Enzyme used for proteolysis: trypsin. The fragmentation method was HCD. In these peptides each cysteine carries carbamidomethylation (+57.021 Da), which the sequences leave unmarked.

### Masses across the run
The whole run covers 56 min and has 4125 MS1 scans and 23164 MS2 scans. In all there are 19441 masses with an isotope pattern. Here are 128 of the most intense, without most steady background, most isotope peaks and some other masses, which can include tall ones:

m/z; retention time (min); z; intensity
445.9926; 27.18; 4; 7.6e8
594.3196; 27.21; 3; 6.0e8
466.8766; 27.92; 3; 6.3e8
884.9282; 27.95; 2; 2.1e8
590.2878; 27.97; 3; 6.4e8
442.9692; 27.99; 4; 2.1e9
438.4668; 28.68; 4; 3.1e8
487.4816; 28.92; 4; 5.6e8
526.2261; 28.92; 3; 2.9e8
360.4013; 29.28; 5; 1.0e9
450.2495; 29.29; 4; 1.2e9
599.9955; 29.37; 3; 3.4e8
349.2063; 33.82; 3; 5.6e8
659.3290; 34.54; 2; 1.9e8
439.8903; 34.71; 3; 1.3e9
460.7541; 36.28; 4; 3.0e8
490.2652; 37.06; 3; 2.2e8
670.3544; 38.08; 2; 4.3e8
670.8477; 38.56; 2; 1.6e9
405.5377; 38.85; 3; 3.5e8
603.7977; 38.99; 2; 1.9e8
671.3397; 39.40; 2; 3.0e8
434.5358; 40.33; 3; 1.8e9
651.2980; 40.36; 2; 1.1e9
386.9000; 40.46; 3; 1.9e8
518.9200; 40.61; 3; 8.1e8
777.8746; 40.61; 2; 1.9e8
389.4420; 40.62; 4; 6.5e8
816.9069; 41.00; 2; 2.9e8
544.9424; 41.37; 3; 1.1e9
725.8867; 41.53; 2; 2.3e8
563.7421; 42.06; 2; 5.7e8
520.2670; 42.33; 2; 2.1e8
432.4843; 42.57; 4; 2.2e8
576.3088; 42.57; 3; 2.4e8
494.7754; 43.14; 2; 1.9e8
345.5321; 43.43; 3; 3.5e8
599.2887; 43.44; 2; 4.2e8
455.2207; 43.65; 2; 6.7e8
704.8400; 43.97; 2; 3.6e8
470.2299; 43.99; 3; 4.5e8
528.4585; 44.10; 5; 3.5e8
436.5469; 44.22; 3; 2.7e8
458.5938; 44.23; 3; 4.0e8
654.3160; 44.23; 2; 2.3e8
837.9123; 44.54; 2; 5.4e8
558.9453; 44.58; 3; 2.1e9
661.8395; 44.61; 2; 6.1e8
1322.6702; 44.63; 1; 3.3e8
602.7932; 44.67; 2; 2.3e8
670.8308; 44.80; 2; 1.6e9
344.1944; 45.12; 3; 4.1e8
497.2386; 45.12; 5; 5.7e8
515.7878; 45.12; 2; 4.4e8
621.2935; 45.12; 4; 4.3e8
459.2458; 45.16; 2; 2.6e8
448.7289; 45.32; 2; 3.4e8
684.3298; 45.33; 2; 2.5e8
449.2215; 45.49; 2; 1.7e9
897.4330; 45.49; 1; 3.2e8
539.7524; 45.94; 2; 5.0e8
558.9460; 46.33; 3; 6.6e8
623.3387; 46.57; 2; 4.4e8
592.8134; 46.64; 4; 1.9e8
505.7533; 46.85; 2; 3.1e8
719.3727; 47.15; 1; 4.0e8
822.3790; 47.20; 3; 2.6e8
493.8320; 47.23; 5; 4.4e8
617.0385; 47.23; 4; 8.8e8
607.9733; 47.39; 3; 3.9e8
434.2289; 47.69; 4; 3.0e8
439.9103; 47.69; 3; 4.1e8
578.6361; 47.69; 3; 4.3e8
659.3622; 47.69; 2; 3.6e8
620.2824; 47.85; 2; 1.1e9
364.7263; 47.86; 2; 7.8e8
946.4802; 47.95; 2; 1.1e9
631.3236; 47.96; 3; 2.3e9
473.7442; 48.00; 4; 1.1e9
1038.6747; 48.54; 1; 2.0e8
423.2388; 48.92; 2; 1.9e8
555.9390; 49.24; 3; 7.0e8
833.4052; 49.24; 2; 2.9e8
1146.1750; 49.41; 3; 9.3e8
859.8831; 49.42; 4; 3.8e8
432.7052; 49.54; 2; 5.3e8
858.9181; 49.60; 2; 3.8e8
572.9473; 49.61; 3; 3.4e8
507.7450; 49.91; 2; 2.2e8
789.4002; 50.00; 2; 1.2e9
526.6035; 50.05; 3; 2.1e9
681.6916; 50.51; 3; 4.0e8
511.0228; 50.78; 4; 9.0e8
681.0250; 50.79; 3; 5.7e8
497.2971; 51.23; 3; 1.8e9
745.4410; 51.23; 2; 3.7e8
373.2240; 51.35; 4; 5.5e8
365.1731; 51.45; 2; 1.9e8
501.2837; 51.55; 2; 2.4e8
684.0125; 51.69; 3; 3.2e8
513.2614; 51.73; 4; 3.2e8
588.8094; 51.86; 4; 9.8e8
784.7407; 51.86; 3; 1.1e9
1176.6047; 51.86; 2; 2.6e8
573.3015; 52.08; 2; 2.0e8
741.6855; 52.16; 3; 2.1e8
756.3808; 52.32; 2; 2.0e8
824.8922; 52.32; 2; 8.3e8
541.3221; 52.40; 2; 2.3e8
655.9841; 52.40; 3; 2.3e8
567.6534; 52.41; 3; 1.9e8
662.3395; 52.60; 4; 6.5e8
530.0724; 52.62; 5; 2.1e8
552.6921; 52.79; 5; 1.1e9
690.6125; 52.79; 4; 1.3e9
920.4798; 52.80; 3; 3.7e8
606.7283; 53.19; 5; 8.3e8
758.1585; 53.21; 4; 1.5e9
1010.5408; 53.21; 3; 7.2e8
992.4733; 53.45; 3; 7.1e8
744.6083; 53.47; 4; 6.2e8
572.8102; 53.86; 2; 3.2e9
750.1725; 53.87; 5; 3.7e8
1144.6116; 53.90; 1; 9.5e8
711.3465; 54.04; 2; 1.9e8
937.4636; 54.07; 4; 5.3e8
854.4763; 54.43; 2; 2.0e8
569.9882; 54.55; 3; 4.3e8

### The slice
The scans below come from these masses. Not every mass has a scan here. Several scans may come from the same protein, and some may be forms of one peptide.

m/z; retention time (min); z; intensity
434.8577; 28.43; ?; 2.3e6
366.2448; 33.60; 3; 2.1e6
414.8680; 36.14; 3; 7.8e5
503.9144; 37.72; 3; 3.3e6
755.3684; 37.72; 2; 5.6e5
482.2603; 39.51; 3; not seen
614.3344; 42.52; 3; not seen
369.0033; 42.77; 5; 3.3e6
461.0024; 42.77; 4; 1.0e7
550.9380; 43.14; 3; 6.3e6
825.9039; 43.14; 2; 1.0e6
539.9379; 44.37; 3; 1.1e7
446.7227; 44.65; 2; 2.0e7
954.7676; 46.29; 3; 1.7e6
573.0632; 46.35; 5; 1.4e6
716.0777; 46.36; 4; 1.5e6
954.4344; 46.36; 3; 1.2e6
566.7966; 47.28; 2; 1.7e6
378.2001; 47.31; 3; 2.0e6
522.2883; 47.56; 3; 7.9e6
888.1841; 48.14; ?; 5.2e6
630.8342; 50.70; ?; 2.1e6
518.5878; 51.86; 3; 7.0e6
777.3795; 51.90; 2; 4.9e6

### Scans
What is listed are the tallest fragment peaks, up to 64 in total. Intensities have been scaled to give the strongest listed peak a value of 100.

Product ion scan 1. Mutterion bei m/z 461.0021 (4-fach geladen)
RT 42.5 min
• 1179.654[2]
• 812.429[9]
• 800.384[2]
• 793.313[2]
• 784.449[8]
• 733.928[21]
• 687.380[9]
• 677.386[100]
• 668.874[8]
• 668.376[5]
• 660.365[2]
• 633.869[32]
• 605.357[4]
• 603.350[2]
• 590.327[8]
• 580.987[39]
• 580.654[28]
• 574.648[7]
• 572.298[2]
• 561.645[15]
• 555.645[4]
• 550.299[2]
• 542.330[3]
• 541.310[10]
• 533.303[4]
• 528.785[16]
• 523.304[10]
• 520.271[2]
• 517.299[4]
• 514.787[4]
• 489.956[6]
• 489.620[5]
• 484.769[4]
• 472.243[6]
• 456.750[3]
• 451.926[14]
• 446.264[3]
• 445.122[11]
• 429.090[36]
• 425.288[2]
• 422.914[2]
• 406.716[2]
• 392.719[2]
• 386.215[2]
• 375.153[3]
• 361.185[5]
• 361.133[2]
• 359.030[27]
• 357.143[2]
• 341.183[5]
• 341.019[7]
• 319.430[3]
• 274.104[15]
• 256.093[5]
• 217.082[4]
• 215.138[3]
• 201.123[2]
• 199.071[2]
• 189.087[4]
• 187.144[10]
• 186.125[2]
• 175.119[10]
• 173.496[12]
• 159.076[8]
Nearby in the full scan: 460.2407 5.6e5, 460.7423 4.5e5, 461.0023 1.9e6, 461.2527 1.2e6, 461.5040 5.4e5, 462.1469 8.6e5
Ions assigned: 175.119 -> y1 | 361.185 -> y3 | 812.429 -> y7 | 406.716 -> y7^2 | 484.769 -> y8^2 | 541.310 -> y9^2 | 605.357 -> y10^2 | 633.869 -> y11^2 | 422.914 -> y11^3 | 677.386 -> y12^2 | 451.926 -> y12^3 | 733.928 -> y13^2 | 489.620 -> y13^3 | 784.449 -> y14^2 | 523.304 -> y14^3 | 561.645 -> y15^3 | 580.654 -> y16^3 | 159.076 -> b2 | 274.104 -> b3 | 375.153 -> b4 | 668.376 -> y12-H2O^2 | 668.874 -> y12-NH3^2 | 256.093 -> b3-H2O | 357.143 -> b4-H2O | 456.750 -> prec-NH3^4 | 186.125 -> internal-GK | 187.144 -> internal-TI-CO | 189.087 -> internal-DT-CO | 199.071 -> internal-DT-H2O | 201.123 -> internal-IS | 215.138 -> internal-TI | 217.082 -> internal-DT | 489.956 -> y13^3+i | 580.987 -> y16^3+i
ID: TGDTISGKIRPPKEGER (0.99)

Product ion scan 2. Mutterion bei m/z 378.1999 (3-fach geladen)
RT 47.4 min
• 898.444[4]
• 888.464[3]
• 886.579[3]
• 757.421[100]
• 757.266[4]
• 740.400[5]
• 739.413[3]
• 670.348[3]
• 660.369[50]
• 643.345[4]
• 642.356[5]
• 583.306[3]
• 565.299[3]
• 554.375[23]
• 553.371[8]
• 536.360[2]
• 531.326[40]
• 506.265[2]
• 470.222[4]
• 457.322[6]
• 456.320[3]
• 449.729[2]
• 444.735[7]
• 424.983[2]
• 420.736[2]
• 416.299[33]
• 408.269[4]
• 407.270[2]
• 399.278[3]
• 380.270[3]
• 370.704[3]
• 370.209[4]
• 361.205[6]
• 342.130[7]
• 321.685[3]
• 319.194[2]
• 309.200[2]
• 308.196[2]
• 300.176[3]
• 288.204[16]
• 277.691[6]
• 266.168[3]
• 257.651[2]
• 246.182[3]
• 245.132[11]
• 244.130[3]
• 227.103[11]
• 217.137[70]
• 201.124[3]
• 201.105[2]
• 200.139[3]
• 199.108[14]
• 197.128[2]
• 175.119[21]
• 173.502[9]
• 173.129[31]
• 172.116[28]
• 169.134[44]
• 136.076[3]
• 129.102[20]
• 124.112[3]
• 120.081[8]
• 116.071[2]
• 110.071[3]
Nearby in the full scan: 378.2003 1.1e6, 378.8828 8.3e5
Ions assigned: 175.119 -> y1 | 288.204 -> y2 | 416.299 -> y3 | 531.326 -> y4 | 266.168 -> y4^2 | 660.369 -> y5 | 757.421 -> y6 | 888.464 -> y7 | 444.735 -> y7^2 | 245.132 -> b2 | 200.139 -> y3-NH3^2 | 257.651 -> y4-NH3^2 | 642.356 -> y5-H2O | 643.345 -> y5-NH3 | 321.685 -> y5-H2O^2 | 739.413 -> y6-H2O | 740.400 -> y6-NH3 | 370.209 -> y6-H2O^2 | 370.704 -> y6-NH3^2 | 217.137 -> a2 | 199.108 -> internal-PE-CO | 227.103 -> internal-PE | 244.130 -> internal-DK | 342.130 -> internal-PED | 470.222 -> internal-PEDK | 583.306 -> internal-PEDKI
ID: MLMPEDKIR (0.99)

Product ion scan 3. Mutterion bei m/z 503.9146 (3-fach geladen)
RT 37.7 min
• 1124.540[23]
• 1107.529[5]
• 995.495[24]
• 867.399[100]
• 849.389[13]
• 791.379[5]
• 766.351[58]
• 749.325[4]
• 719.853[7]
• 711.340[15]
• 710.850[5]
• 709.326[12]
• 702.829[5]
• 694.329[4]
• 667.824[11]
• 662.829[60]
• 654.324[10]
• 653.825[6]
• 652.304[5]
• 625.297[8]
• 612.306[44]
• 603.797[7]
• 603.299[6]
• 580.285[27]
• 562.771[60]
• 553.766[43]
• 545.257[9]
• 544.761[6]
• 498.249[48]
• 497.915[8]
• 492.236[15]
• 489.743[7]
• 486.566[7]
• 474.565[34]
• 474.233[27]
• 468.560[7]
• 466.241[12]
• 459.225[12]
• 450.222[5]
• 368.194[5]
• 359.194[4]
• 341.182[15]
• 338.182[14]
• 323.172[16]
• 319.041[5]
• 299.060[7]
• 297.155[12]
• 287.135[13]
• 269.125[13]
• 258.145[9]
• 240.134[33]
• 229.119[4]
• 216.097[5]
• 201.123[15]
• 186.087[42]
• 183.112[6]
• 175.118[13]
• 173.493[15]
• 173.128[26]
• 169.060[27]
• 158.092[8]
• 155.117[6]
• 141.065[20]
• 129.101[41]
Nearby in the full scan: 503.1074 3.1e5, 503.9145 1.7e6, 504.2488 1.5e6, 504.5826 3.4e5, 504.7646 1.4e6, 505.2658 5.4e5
Ions assigned: 175.118 -> y1 | 338.182 -> y2 | 466.241 -> y3 | 580.285 -> y4 | 709.326 -> y5 | 766.351 -> y6 | 867.399 -> y7 | 995.495 -> y8 | 498.249 -> y8^2 | 1124.540 -> y9 | 562.771 -> y9^2 | 612.306 -> y10^2 | 662.829 -> y11^2 | 719.853 -> y12^2 | 186.087 -> b2 | 287.135 -> b3 | 749.325 -> y6-NH3 | 849.389 -> y7-H2O | 489.743 -> y8-NH3^2 | 553.766 -> y9-H2O^2 | 603.299 -> y10-H2O^2 | 603.797 -> y10-NH3^2 | 653.825 -> y11-H2O^2 | 654.324 -> y11-NH3^2 | 710.850 -> y12-H2O^2 | 711.340 -> y12-NH3^2 | 169.060 -> b2-NH3 | 269.125 -> b3-H2O | 368.194 -> b4-H2O | 158.092 -> a2 | 497.915 -> prec-H2O^3 | 173.128 -> internal-TV-CO | 183.112 -> internal-TV-H2O | 201.123 -> internal-TV | 216.097 -> internal-NT | 229.119 -> internal-VE | 240.134 -> internal-EK-H2O | 258.145 -> internal-EK | 341.182 -> internal-EKT-H2O | 359.194 -> internal-EKT
ID: ANTVEKTGENQYR (0.99)

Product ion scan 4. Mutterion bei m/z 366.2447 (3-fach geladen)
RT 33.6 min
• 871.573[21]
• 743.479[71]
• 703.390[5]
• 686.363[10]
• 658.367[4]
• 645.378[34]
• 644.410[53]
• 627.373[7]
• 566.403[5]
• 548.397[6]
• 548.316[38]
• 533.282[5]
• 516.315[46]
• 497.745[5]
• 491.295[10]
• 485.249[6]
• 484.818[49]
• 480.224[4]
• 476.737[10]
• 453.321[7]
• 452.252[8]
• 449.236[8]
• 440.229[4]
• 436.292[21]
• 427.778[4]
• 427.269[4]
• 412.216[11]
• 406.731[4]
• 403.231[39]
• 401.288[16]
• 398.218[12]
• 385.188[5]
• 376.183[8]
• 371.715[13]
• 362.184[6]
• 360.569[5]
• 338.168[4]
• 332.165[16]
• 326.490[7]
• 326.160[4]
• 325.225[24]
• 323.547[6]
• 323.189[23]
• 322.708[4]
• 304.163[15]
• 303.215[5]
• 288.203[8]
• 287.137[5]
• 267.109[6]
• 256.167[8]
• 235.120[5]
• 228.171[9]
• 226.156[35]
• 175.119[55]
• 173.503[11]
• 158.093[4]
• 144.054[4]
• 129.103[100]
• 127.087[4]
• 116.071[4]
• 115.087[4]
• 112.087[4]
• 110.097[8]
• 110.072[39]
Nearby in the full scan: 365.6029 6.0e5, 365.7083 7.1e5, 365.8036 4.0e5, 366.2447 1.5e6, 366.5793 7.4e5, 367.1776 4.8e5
Ions assigned: 175.119 -> y1 | 304.163 -> y2 | 403.231 -> y3 | 516.315 -> y4 | 644.410 -> y5 | 322.708 -> y5^2 | 743.479 -> y6 | 871.573 -> y7 | 436.292 -> y7^2 | 484.818 -> y8^2 | 323.547 -> y8^3 | 226.156 -> b2 | 453.321 -> b4 | 158.093 -> y1-NH3 | 287.137 -> y2-NH3 | 427.778 -> y7-NH3^2 | 360.569 -> prec-NH3^3 | 228.171 -> internal-KV | 325.225 -> internal-PKV | 566.403 -> internal-PKVKL | 112.087 -> imm R-NH3
ID: KPKVKLVER (0.99)

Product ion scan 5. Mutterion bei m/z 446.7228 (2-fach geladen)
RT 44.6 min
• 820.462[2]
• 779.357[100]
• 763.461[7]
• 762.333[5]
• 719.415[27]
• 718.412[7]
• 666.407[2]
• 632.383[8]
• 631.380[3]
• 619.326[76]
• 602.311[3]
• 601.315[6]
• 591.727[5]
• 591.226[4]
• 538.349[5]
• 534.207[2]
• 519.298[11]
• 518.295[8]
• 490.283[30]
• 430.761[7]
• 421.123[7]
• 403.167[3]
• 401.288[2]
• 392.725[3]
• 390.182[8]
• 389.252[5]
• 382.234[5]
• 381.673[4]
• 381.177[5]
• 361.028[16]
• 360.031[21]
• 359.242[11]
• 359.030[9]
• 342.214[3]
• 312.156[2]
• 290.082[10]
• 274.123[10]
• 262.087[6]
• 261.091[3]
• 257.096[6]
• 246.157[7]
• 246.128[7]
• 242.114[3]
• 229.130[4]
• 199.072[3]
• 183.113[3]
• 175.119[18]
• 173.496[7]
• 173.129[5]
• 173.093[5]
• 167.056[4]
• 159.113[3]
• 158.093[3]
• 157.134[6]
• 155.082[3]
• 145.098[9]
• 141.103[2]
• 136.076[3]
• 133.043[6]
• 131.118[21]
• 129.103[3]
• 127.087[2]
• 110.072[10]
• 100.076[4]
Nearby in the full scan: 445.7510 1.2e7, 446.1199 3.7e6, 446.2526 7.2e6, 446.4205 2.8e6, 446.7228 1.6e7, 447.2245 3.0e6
Ions assigned: 175.119 -> y1 | 246.157 -> y2 | 359.242 -> y3 | 490.283 -> y4 | 619.326 -> y5 | 779.357 -> y6 | 390.182 -> y6^2 | 274.123 -> b2 | 403.167 -> b3 | 534.207 -> b4 | 158.093 -> y1-NH3 | 229.130 -> y2-NH3 | 342.214 -> y3-NH3 | 601.315 -> y5-H2O | 762.333 -> y6-NH3 | 381.177 -> y6-H2O^2 | 381.673 -> y6-NH3^2 | 246.128 -> a2 | 261.091 -> internal-EM | 262.087 -> internal-CE-CO | 290.082 -> internal-CE | 421.123 -> internal-CEM | 133.043 -> imm C(cam)
ID: ICEMLAR (0.99)

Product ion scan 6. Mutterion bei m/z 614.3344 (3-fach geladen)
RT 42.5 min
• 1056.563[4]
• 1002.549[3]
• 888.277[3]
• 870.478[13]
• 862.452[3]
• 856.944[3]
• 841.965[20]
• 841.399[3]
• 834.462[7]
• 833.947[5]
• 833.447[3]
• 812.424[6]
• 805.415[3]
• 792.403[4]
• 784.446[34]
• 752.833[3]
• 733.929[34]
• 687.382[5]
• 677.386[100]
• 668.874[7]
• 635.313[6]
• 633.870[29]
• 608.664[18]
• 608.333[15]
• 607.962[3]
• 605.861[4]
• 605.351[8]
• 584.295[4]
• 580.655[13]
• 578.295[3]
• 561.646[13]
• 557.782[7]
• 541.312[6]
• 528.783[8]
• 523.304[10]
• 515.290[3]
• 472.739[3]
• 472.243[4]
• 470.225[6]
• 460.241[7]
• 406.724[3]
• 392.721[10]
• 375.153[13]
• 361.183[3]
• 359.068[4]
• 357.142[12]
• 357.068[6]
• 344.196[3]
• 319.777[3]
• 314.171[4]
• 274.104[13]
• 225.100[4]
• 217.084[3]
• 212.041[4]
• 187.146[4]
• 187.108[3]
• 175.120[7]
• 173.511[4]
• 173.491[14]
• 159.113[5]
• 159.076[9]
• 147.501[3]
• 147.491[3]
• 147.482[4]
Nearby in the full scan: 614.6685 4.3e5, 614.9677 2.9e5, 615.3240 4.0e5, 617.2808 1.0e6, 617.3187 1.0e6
Same neutral mass as scan 1, at another charge and at about the same time. Shared peaks include that scan's y9^2, y11^2, y12^2, y13^2, y14^2, y14^3, y15^3 and y16^3.
Ions assigned: 175.120 -> y1 | 361.183 -> y3 | 812.424 -> y7 | 541.312 -> y9^2 | 633.870 -> y11^2 | 677.386 -> y12^2 | 733.929 -> y13^2 | 784.446 -> y14^2 | 523.304 -> y14^3 | 841.965 -> y15^2 | 561.646 -> y15^3 | 870.478 -> y16^2 | 580.655 -> y16^3 | 159.076 -> b2 | 274.104 -> b3 | 375.153 -> b4 | 515.290 -> b10^2 | 833.947 -> b16^2 | 668.874 -> y12-NH3^2 | 833.447 -> y15-NH3^2 | 357.142 -> b4-H2O | 470.225 -> b5-H2O | 608.333 -> prec-H2O^3 | 608.664 -> prec-NH3^3 | 217.084 -> internal-DT
ID: TGDTISGKIRPPKEGER (0.99)

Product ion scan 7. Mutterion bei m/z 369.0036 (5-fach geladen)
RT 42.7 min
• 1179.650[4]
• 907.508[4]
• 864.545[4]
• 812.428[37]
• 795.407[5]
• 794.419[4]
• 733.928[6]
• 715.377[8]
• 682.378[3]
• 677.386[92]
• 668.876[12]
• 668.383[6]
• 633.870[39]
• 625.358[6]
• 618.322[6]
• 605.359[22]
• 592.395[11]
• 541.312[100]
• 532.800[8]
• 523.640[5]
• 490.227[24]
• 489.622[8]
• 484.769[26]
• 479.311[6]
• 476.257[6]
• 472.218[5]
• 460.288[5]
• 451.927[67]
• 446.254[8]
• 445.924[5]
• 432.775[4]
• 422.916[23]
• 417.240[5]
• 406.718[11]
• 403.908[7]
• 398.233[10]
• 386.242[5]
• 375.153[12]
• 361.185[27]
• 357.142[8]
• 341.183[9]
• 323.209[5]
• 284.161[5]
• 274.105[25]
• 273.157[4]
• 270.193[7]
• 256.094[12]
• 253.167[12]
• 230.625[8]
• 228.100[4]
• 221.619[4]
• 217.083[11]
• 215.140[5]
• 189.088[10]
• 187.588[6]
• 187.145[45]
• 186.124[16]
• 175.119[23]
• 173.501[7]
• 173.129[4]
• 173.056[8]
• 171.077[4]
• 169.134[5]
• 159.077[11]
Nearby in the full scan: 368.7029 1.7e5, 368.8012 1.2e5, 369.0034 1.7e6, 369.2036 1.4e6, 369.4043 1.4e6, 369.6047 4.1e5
Same neutral mass as scan 6, in a different charge state and at about the same time. The peaks in common include scan 6's b4, y1, y3, y7, y9^2, y11^2, y12^2 and y13^2.
Ions assigned: 175.119 -> y1 | 361.185 -> y3 | 490.227 -> y4 | 618.322 -> y5 | 715.377 -> y6 | 812.428 -> y7 | 406.718 -> y7^2 | 484.769 -> y8^2 | 541.312 -> y9^2 | 605.359 -> y10^2 | 403.908 -> y10^3 | 633.870 -> y11^2 | 422.916 -> y11^3 | 677.386 -> y12^2 | 451.927 -> y12^3 | 733.928 -> y13^2 | 489.622 -> y13^3 | 159.077 -> b2 | 274.105 -> b3 | 375.153 -> b4 | 472.218 -> y4-H2O | 794.419 -> y7-H2O | 795.407 -> y7-NH3 | 476.257 -> y8-NH3^2 | 532.800 -> y9-NH3^2 | 625.358 -> y11-NH3^2 | 668.383 -> y12-H2O^2 | 668.876 -> y12-NH3^2 | 256.094 -> b3-H2O | 357.142 -> b4-H2O | 173.056 -> internal-GD | 186.124 -> internal-GK | 187.145 -> internal-TI-CO | 189.088 -> internal-DT-CO | 215.140 -> internal-TI | 217.083 -> internal-DT | 270.193 -> internal-IR | 273.157 -> internal-SGK | 323.209 -> internal-PPK | 386.242 -> internal-ISGK | 479.311 -> internal-RPPK
ID: TGDTISGKIRPPKEGER (0.99)

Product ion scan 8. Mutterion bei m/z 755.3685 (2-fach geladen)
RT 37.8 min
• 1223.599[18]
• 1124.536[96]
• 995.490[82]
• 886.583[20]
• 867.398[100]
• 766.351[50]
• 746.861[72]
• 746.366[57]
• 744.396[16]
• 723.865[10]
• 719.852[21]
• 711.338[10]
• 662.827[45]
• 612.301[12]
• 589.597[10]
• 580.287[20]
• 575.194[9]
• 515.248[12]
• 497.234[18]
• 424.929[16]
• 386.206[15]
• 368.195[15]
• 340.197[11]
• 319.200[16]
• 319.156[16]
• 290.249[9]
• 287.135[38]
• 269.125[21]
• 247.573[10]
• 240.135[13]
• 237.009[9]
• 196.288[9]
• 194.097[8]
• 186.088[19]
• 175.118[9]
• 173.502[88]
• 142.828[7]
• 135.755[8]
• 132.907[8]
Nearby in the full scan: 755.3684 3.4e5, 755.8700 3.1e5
The same neutral mass as scan 3, at another charge and at about the same time. Recurring here: scan 3's y4, y6, y7, y8, y9, y10^2, y11^2 and y12^2.
Ions assigned: 175.118 -> y1 | 580.287 -> y4 | 766.351 -> y6 | 867.398 -> y7 | 995.490 -> y8 | 1124.536 -> y9 | 1223.599 -> y10 | 612.301 -> y10^2 | 662.827 -> y11^2 | 719.852 -> y12^2 | 186.088 -> b2 | 287.135 -> b3 | 386.206 -> b4 | 515.248 -> b5 | 744.396 -> b7 | 711.338 -> y12-NH3^2 | 269.125 -> b3-H2O | 368.195 -> b4-H2O | 497.234 -> b5-H2O | 746.366 -> prec-H2O^2 | 746.861 -> prec-NH3^2
ID: ANTVEKTGENQYR (0.99)

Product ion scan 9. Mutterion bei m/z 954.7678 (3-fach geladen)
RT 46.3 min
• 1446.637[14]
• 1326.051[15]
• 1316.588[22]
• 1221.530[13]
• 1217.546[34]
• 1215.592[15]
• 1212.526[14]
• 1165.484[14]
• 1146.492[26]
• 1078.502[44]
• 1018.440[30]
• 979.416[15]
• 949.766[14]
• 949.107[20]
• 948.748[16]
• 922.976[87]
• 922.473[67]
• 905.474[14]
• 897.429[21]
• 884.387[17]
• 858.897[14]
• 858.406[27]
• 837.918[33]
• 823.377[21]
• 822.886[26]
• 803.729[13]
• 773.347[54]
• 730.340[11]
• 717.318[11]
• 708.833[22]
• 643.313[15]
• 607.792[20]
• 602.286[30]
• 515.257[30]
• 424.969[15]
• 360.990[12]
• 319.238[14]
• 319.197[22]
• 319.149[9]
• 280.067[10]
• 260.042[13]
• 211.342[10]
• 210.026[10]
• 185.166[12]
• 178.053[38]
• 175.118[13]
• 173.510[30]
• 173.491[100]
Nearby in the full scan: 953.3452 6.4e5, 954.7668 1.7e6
Ions assigned: 175.118 -> y1 | 515.257 -> y4 | 602.286 -> y5 | 730.340 -> y6 | 858.406 -> y7 | 1018.440 -> y8 | 1146.492 -> y9 | 1217.546 -> y10 | 1316.588 -> y11 | 905.474 -> b8 | 607.792 -> b11^2 | 643.313 -> b12^2 | 708.833 -> b13^2 | 773.347 -> b14^2 | 822.886 -> b15^2 | 1212.526 -> y21-NH3^2 | 185.166 -> a2 | 948.748 -> prec-NH3^3
ID: LVAHFAEHHGDAMEVAQCQQSPNER with an M+1 precursor (0.99)

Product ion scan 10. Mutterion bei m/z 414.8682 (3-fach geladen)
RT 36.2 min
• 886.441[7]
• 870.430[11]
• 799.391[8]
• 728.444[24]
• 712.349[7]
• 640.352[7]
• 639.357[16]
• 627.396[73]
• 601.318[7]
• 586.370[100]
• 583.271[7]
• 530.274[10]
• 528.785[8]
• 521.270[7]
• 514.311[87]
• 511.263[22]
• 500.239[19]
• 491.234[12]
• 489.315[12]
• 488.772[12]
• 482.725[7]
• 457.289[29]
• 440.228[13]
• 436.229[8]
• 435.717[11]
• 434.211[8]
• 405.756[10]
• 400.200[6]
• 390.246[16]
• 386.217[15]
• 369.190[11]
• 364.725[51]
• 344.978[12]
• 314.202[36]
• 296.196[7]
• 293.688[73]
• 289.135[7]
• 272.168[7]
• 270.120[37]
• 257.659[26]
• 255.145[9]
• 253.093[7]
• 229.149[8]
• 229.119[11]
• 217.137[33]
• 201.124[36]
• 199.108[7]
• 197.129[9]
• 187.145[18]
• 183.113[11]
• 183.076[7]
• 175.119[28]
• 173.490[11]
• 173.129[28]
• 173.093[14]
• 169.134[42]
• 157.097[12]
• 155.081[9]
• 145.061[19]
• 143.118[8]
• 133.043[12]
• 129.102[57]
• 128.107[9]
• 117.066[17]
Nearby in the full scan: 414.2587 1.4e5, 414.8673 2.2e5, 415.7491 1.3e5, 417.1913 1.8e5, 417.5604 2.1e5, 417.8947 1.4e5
Ions assigned: 270.120 -> y2 | 369.190 -> y3 | 440.228 -> y4 | 511.263 -> y5 | 639.357 -> y6 | 799.391 -> y7 | 400.200 -> y7^2 | 870.430 -> y8 | 435.717 -> y8^2 | 500.239 -> y9^2 | 145.061 -> b2 | 253.093 -> y2-NH3 | 491.234 -> y9-H2O^2 | 117.066 -> a2 | 133.043 -> imm C(cam)
ID: SGVEACKAAVHN (0.99)

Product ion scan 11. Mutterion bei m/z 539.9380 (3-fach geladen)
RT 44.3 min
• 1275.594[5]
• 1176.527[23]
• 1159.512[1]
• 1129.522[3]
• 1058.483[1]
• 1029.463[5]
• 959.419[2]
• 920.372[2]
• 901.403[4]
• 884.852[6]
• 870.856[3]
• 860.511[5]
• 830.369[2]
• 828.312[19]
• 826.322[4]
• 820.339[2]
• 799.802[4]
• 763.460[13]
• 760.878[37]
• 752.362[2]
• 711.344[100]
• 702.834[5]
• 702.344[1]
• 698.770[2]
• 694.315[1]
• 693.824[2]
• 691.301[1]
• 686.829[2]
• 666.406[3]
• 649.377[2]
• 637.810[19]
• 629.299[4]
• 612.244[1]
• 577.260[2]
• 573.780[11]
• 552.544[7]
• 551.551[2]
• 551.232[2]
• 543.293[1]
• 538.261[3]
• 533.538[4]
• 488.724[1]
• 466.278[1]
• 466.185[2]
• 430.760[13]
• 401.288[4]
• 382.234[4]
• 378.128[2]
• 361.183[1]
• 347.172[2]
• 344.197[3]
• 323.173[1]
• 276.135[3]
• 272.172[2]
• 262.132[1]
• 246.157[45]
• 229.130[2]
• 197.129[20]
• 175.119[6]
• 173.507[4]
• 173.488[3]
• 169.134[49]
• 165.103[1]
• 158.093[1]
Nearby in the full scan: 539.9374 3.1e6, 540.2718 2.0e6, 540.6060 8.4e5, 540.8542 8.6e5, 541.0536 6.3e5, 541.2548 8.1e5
Ions assigned: 175.119 -> y1 | 246.157 -> y2 | 361.183 -> y3 | 577.260 -> y5 | 691.301 -> y6 | 820.339 -> y7 | 488.724 -> y8^2 | 538.261 -> y9^2 | 573.780 -> y10^2 | 637.810 -> y11^2 | 711.344 -> y12^2 | 760.878 -> y13^2 | 197.129 -> b2 | 344.197 -> b3 | 543.293 -> b5 | 686.829 -> b12^2 | 158.093 -> y1-NH3 | 229.130 -> y2-NH3 | 959.419 -> y8-NH3 | 1058.483 -> y9-NH3 | 1129.522 -> y10-NH3 | 629.299 -> y11-NH3^2 | 702.344 -> y12-H2O^2 | 702.834 -> y12-NH3^2 | 752.362 -> y13-NH3^2 | 169.134 -> a2 | 276.135 -> internal-FQ | 347.172 -> internal-FQA
ID: PVFQAVRENSEDAR (0.99)

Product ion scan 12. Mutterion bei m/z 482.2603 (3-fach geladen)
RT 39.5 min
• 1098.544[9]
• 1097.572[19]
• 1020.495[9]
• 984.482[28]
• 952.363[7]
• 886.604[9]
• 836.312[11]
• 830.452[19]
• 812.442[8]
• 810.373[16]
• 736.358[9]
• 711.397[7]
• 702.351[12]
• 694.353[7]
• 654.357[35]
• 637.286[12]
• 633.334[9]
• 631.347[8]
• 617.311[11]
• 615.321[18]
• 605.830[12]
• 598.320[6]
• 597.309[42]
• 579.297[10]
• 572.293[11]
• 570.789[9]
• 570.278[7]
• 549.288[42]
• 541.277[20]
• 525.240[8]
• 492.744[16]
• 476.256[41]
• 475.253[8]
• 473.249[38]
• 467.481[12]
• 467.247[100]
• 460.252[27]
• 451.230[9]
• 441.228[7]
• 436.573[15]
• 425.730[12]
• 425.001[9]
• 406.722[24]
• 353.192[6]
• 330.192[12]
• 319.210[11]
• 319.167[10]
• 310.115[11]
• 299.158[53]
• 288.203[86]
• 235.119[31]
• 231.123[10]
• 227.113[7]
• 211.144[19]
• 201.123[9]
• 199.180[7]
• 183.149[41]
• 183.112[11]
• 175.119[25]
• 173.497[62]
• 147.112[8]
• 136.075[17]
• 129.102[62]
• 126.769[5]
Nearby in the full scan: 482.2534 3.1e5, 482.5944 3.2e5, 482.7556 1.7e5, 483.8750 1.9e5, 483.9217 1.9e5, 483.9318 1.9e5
Ions assigned: 175.119 -> y1 | 288.203 -> y2 | 460.252 -> y4 | 597.309 -> y5 | 299.158 -> y5^2 | 812.442 -> y7 | 406.722 -> y7^2 | 984.482 -> y9 | 492.744 -> y9^2 | 1097.572 -> y10 | 549.288 -> y10^2 | 605.830 -> y11^2 | 654.357 -> y12^2 | 436.573 -> y12^3 | 235.119 -> b2 | 633.334 -> b6 | 330.192 -> b3-H2O | 615.321 -> b6-H2O | 702.351 -> b7-H2O | 830.452 -> b8-H2O | 570.278 -> b11-H2O^2 | 476.256 -> prec-H2O^3 | 183.149 -> internal-PI-CO | 211.144 -> internal-PI | 310.115 -> internal-HGD | 353.192 -> internal-SKH
ID: HPIIGDSKHGDLR (0.99)

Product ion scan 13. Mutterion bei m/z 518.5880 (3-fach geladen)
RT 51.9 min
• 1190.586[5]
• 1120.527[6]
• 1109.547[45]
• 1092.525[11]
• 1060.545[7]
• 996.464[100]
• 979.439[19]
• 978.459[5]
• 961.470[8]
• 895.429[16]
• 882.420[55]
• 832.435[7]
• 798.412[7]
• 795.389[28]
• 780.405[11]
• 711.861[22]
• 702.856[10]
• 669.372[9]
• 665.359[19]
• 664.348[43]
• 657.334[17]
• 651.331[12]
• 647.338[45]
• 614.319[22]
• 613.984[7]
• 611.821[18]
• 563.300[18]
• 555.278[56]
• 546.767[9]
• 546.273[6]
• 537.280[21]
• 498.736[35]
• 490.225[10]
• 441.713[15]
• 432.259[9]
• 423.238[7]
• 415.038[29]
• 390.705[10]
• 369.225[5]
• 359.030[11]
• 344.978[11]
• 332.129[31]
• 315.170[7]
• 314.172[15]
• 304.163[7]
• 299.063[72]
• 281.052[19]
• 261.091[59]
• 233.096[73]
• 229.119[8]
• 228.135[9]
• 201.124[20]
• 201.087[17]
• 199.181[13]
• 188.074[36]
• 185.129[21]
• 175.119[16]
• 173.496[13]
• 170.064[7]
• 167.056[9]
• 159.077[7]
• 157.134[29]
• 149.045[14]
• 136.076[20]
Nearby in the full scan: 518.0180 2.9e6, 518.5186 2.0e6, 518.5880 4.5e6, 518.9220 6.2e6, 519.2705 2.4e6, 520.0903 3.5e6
Ions assigned: 175.119 -> y1 | 304.163 -> y2 | 432.259 -> y3 | 563.300 -> y4 | 664.348 -> y5 | 795.389 -> y6 | 882.420 -> y7 | 441.713 -> y7^2 | 996.464 -> y8 | 498.736 -> y8^2 | 1109.547 -> y9 | 555.278 -> y9^2 | 611.821 -> y10^2 | 647.338 -> y11^2 | 711.861 -> y12^2 | 261.091 -> b2 | 332.129 -> b3 | 546.273 -> y4-NH3 | 978.459 -> y8-H2O | 979.439 -> y8-NH3 | 490.225 -> y8-NH3^2 | 1092.525 -> y9-NH3 | 546.767 -> y9-NH3^2 | 702.856 -> y12-H2O^2 | 233.096 -> a2 | 157.134 -> internal-AI-CO | 185.129 -> internal-AI | 201.087 -> internal-EA | 228.135 -> internal-IN | 314.172 -> internal-EAI | 315.170 -> internal-INS
ID: MEAIINSMTMKER (0.99)

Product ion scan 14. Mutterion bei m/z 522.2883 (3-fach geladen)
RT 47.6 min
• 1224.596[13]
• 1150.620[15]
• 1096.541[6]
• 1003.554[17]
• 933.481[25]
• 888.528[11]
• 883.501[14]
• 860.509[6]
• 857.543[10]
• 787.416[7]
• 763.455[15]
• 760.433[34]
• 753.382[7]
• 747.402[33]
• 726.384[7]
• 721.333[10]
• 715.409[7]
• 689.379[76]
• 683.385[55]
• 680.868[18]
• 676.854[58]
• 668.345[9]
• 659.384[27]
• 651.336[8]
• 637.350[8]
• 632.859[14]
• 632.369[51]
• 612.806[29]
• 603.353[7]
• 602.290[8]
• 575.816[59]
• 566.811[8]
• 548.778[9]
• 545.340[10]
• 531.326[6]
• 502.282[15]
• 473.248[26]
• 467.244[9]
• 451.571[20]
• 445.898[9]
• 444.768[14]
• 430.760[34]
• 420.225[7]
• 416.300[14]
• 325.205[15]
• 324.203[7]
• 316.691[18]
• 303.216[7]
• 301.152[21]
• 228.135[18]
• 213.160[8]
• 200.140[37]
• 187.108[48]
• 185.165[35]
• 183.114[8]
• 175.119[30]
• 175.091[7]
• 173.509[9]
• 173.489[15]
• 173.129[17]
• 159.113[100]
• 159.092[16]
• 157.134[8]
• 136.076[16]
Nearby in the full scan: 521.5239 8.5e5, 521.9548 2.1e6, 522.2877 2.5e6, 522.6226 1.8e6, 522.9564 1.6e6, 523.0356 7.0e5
Ions assigned: 175.119 -> y1 | 303.216 -> y2 | 416.300 -> y3 | 545.340 -> y4 | 747.402 -> y6 | 1096.541 -> y8 | 548.778 -> y8^2 | 1224.596 -> y10 | 612.806 -> y10^2 | 676.854 -> y11^2 | 451.571 -> y11^3 | 726.384 -> y12^2 | 213.160 -> b2 | 632.369 -> b6 | 316.691 -> b6^2 | 933.481 -> b8 | 467.244 -> b8^2 | 200.140 -> y3-NH3^2 | 668.345 -> y11-NH3^2 | 185.165 -> a2 | 420.225 -> internal-KGAY | 136.076 -> imm Y | 159.092 -> imm W
ID: LVKGAYWDSEIKR (0.99)

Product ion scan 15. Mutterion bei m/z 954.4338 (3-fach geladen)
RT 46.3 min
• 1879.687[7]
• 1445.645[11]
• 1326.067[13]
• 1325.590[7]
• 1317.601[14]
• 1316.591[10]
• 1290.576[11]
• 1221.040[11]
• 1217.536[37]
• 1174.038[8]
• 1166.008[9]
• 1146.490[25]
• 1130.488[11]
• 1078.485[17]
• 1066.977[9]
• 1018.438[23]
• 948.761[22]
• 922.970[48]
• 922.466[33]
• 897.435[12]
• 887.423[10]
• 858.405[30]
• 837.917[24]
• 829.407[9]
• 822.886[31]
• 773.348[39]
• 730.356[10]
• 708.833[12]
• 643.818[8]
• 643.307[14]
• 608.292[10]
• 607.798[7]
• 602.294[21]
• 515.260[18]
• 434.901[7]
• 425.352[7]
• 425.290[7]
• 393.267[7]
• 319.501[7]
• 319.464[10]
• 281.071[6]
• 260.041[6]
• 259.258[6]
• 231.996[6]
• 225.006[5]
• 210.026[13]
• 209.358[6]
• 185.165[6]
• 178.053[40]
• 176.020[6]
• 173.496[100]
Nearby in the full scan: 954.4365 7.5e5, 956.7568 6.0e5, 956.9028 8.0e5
Ions assigned: 515.260 -> y4 | 602.294 -> y5 | 730.356 -> y6 | 858.405 -> y7 | 1018.438 -> y8 | 1146.490 -> y9 | 1217.536 -> y10 | 1316.591 -> y11 | 1445.645 -> y12 | 1221.040 -> y21^2 | 607.798 -> b11^2 | 643.307 -> b12^2 | 708.833 -> b13^2 | 773.348 -> b14^2 | 822.886 -> b15^2 | 1130.488 -> b20^2 | 1174.038 -> b21^2 | 185.165 -> a2 | 948.761 -> prec-NH3^3 | 1317.601 -> y11+i
ID: LVAHFAEHHGDAMEVAQCQQSPNER (0.99)

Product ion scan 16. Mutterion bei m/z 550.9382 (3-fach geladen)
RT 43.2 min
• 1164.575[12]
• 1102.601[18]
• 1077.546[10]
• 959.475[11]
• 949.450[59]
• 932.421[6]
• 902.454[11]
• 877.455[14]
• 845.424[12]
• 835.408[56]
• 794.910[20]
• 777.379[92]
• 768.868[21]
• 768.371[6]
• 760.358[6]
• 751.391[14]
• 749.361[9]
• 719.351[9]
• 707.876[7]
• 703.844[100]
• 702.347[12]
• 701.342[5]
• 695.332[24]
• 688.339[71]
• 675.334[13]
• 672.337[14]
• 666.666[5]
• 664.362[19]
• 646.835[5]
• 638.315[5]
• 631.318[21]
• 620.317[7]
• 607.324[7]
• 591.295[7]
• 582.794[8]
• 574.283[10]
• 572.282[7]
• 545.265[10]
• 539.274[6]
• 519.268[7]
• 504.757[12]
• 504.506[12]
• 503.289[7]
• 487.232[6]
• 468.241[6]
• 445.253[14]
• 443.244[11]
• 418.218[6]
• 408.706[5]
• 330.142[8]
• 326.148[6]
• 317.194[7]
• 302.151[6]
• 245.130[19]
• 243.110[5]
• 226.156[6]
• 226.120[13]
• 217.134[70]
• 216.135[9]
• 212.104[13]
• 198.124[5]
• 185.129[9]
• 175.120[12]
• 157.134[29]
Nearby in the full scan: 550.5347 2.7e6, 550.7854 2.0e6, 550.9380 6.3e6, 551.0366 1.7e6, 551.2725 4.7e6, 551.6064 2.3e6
Ions assigned: 175.120 -> y1 | 317.194 -> y3 | 445.253 -> y4 | 631.318 -> y6 | 688.339 -> y7 | 835.408 -> y8 | 949.450 -> y9 | 1077.546 -> y10 | 539.274 -> y10^2 | 1164.575 -> y11 | 582.794 -> y11^2 | 675.334 -> y13^2 | 703.844 -> y14^2 | 777.379 -> y15^2 | 245.130 -> b2 | 302.151 -> b3 | 487.232 -> b5 | 408.706 -> b8^2 | 932.421 -> y9-NH3 | 574.283 -> y11-NH3^2 | 638.315 -> y12-NH3^2 | 695.332 -> y14-NH3^2 | 768.371 -> y15-H2O^2 | 768.868 -> y15-NH3^2 | 217.134 -> a2 | 545.265 -> prec-NH3^3 | 198.124 -> internal-SK-H2O | 216.135 -> internal-SK | 243.110 -> internal-GGQ | 330.142 -> internal-GGQS
ID: PFGGQSKNFGGEQAAR (0.99)

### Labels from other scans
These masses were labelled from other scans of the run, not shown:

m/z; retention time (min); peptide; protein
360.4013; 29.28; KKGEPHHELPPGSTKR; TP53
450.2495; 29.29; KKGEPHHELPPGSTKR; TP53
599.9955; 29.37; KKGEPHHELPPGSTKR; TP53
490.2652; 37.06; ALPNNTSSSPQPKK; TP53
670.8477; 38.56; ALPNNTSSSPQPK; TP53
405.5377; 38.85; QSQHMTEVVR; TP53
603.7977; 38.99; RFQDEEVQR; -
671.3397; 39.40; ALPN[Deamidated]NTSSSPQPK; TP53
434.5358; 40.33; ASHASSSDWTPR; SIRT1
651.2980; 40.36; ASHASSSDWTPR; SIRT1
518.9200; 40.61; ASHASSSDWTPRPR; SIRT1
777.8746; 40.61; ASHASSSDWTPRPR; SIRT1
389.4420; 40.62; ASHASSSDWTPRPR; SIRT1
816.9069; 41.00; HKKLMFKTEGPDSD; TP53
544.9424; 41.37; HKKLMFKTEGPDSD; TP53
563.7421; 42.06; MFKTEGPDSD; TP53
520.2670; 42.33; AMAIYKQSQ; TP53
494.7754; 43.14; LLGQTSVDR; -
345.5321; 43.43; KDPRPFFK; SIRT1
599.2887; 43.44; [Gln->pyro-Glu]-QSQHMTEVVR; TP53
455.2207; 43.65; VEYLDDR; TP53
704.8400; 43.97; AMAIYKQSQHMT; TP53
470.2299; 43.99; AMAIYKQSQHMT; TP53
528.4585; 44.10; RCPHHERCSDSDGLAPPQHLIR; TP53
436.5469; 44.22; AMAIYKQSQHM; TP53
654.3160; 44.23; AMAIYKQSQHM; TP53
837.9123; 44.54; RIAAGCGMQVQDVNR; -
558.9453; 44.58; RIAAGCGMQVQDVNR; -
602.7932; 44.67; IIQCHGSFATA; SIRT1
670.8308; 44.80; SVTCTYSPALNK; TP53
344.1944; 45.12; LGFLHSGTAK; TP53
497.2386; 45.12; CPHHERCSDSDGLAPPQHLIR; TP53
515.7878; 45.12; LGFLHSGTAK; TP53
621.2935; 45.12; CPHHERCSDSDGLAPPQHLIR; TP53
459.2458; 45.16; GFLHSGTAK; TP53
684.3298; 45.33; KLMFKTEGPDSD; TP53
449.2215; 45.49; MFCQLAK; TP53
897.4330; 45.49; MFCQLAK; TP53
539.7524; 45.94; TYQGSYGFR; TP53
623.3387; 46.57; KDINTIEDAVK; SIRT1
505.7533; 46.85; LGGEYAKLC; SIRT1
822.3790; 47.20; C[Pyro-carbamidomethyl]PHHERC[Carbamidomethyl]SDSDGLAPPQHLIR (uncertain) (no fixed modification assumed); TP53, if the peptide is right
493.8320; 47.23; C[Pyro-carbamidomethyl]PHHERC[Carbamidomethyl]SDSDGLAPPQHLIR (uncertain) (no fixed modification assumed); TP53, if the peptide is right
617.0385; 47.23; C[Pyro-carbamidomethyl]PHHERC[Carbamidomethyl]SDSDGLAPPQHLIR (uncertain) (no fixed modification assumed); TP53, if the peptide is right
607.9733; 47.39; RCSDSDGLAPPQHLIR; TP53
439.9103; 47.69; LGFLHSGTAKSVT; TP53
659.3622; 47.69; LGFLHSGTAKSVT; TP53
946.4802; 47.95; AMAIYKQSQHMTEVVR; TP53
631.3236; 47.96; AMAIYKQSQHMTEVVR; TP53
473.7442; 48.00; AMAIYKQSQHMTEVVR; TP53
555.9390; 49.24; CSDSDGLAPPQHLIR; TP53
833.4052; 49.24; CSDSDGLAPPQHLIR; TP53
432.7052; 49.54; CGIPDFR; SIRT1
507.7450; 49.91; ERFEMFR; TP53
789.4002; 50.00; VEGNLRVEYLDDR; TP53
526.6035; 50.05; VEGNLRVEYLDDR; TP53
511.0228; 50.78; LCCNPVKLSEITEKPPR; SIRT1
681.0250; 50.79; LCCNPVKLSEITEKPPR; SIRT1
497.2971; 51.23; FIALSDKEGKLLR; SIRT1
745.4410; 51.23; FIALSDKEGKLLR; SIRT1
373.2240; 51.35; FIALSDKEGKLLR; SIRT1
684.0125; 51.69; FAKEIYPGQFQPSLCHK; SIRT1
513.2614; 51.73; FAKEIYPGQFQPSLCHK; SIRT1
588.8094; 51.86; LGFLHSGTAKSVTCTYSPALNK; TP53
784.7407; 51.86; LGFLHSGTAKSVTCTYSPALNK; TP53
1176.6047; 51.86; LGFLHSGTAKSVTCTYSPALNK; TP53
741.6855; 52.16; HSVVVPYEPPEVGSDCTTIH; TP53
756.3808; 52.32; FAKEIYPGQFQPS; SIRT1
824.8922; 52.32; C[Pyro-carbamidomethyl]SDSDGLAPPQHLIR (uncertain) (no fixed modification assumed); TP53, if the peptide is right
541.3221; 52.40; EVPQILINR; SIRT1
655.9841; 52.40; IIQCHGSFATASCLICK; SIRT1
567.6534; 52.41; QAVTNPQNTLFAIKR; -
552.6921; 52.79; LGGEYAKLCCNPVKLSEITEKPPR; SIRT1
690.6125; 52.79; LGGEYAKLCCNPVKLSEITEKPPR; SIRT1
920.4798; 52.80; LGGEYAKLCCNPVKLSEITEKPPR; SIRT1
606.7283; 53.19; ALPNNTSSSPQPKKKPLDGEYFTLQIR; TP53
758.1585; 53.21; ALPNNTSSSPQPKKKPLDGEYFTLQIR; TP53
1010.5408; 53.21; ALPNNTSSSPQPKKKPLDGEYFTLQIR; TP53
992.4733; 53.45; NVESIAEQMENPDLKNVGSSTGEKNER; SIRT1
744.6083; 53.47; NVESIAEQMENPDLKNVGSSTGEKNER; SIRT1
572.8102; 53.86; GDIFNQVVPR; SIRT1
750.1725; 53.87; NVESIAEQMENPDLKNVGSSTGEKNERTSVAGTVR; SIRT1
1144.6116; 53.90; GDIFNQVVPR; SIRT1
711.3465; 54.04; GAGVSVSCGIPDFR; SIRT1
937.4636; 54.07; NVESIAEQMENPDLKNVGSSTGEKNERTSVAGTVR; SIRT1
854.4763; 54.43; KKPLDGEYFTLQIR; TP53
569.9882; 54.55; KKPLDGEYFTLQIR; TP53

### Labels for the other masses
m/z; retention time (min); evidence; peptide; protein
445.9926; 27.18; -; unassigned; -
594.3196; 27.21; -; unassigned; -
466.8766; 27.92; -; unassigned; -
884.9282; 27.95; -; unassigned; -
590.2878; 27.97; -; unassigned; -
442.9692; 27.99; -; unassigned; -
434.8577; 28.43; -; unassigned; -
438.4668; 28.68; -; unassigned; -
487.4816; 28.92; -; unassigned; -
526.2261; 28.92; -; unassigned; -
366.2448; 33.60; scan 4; KPKVKLVER; -
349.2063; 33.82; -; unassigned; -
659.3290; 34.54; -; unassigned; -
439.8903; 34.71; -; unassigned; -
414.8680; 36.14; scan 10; SGVEACKAAVHN; -
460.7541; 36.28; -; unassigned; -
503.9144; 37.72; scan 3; ANTVEKTGENQYR; -
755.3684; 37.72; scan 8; ANTVEKTGENQYR; -
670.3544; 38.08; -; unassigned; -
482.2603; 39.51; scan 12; HPIIGDSKHGDLR; -
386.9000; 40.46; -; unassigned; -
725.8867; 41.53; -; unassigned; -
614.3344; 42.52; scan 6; TGDTISGKIRPPKEGER; -
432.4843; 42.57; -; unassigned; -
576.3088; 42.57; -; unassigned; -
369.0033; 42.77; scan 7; TGDTISGKIRPPKEGER; -
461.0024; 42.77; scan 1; TGDTISGKIRPPKEGER; -
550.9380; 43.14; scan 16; PFGGQSKNFGGEQAAR; -
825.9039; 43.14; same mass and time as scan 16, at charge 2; PFGGQSKNFGGEQAAR; -
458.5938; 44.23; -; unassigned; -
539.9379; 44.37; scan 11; PVFQAVRENSEDAR; -
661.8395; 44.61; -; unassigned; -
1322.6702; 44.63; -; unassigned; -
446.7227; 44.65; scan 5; ICEMLAR; -
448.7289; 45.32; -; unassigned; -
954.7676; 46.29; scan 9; LVAHFAEHHGDAMEVAQCQQSPNER with an M+1 precursor; -
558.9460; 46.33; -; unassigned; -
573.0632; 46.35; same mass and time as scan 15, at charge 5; LVAHFAEHHGDAMEVAQCQQSPNER; -
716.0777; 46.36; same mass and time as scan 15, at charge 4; LVAHFAEHHGDAMEVAQCQQSPNER; -
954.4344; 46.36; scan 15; LVAHFAEHHGDAMEVAQCQQSPNER; -
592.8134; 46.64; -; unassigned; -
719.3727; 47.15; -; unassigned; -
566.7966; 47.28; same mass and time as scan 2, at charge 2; MLMPEDKIR; -
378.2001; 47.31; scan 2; MLMPEDKIR; -
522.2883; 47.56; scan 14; LVKGAYWDSEIKR; -
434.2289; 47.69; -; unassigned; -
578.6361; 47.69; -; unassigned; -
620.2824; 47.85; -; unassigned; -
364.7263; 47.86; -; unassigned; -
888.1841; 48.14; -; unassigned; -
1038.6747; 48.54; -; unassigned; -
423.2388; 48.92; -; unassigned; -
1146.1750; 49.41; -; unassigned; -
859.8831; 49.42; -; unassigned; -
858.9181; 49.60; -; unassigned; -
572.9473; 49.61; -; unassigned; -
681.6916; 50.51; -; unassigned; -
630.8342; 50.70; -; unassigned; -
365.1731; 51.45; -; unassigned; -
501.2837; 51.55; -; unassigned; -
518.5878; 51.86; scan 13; MEAIINSMTMKER; -
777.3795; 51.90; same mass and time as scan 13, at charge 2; MEAIINSMTMKER; -
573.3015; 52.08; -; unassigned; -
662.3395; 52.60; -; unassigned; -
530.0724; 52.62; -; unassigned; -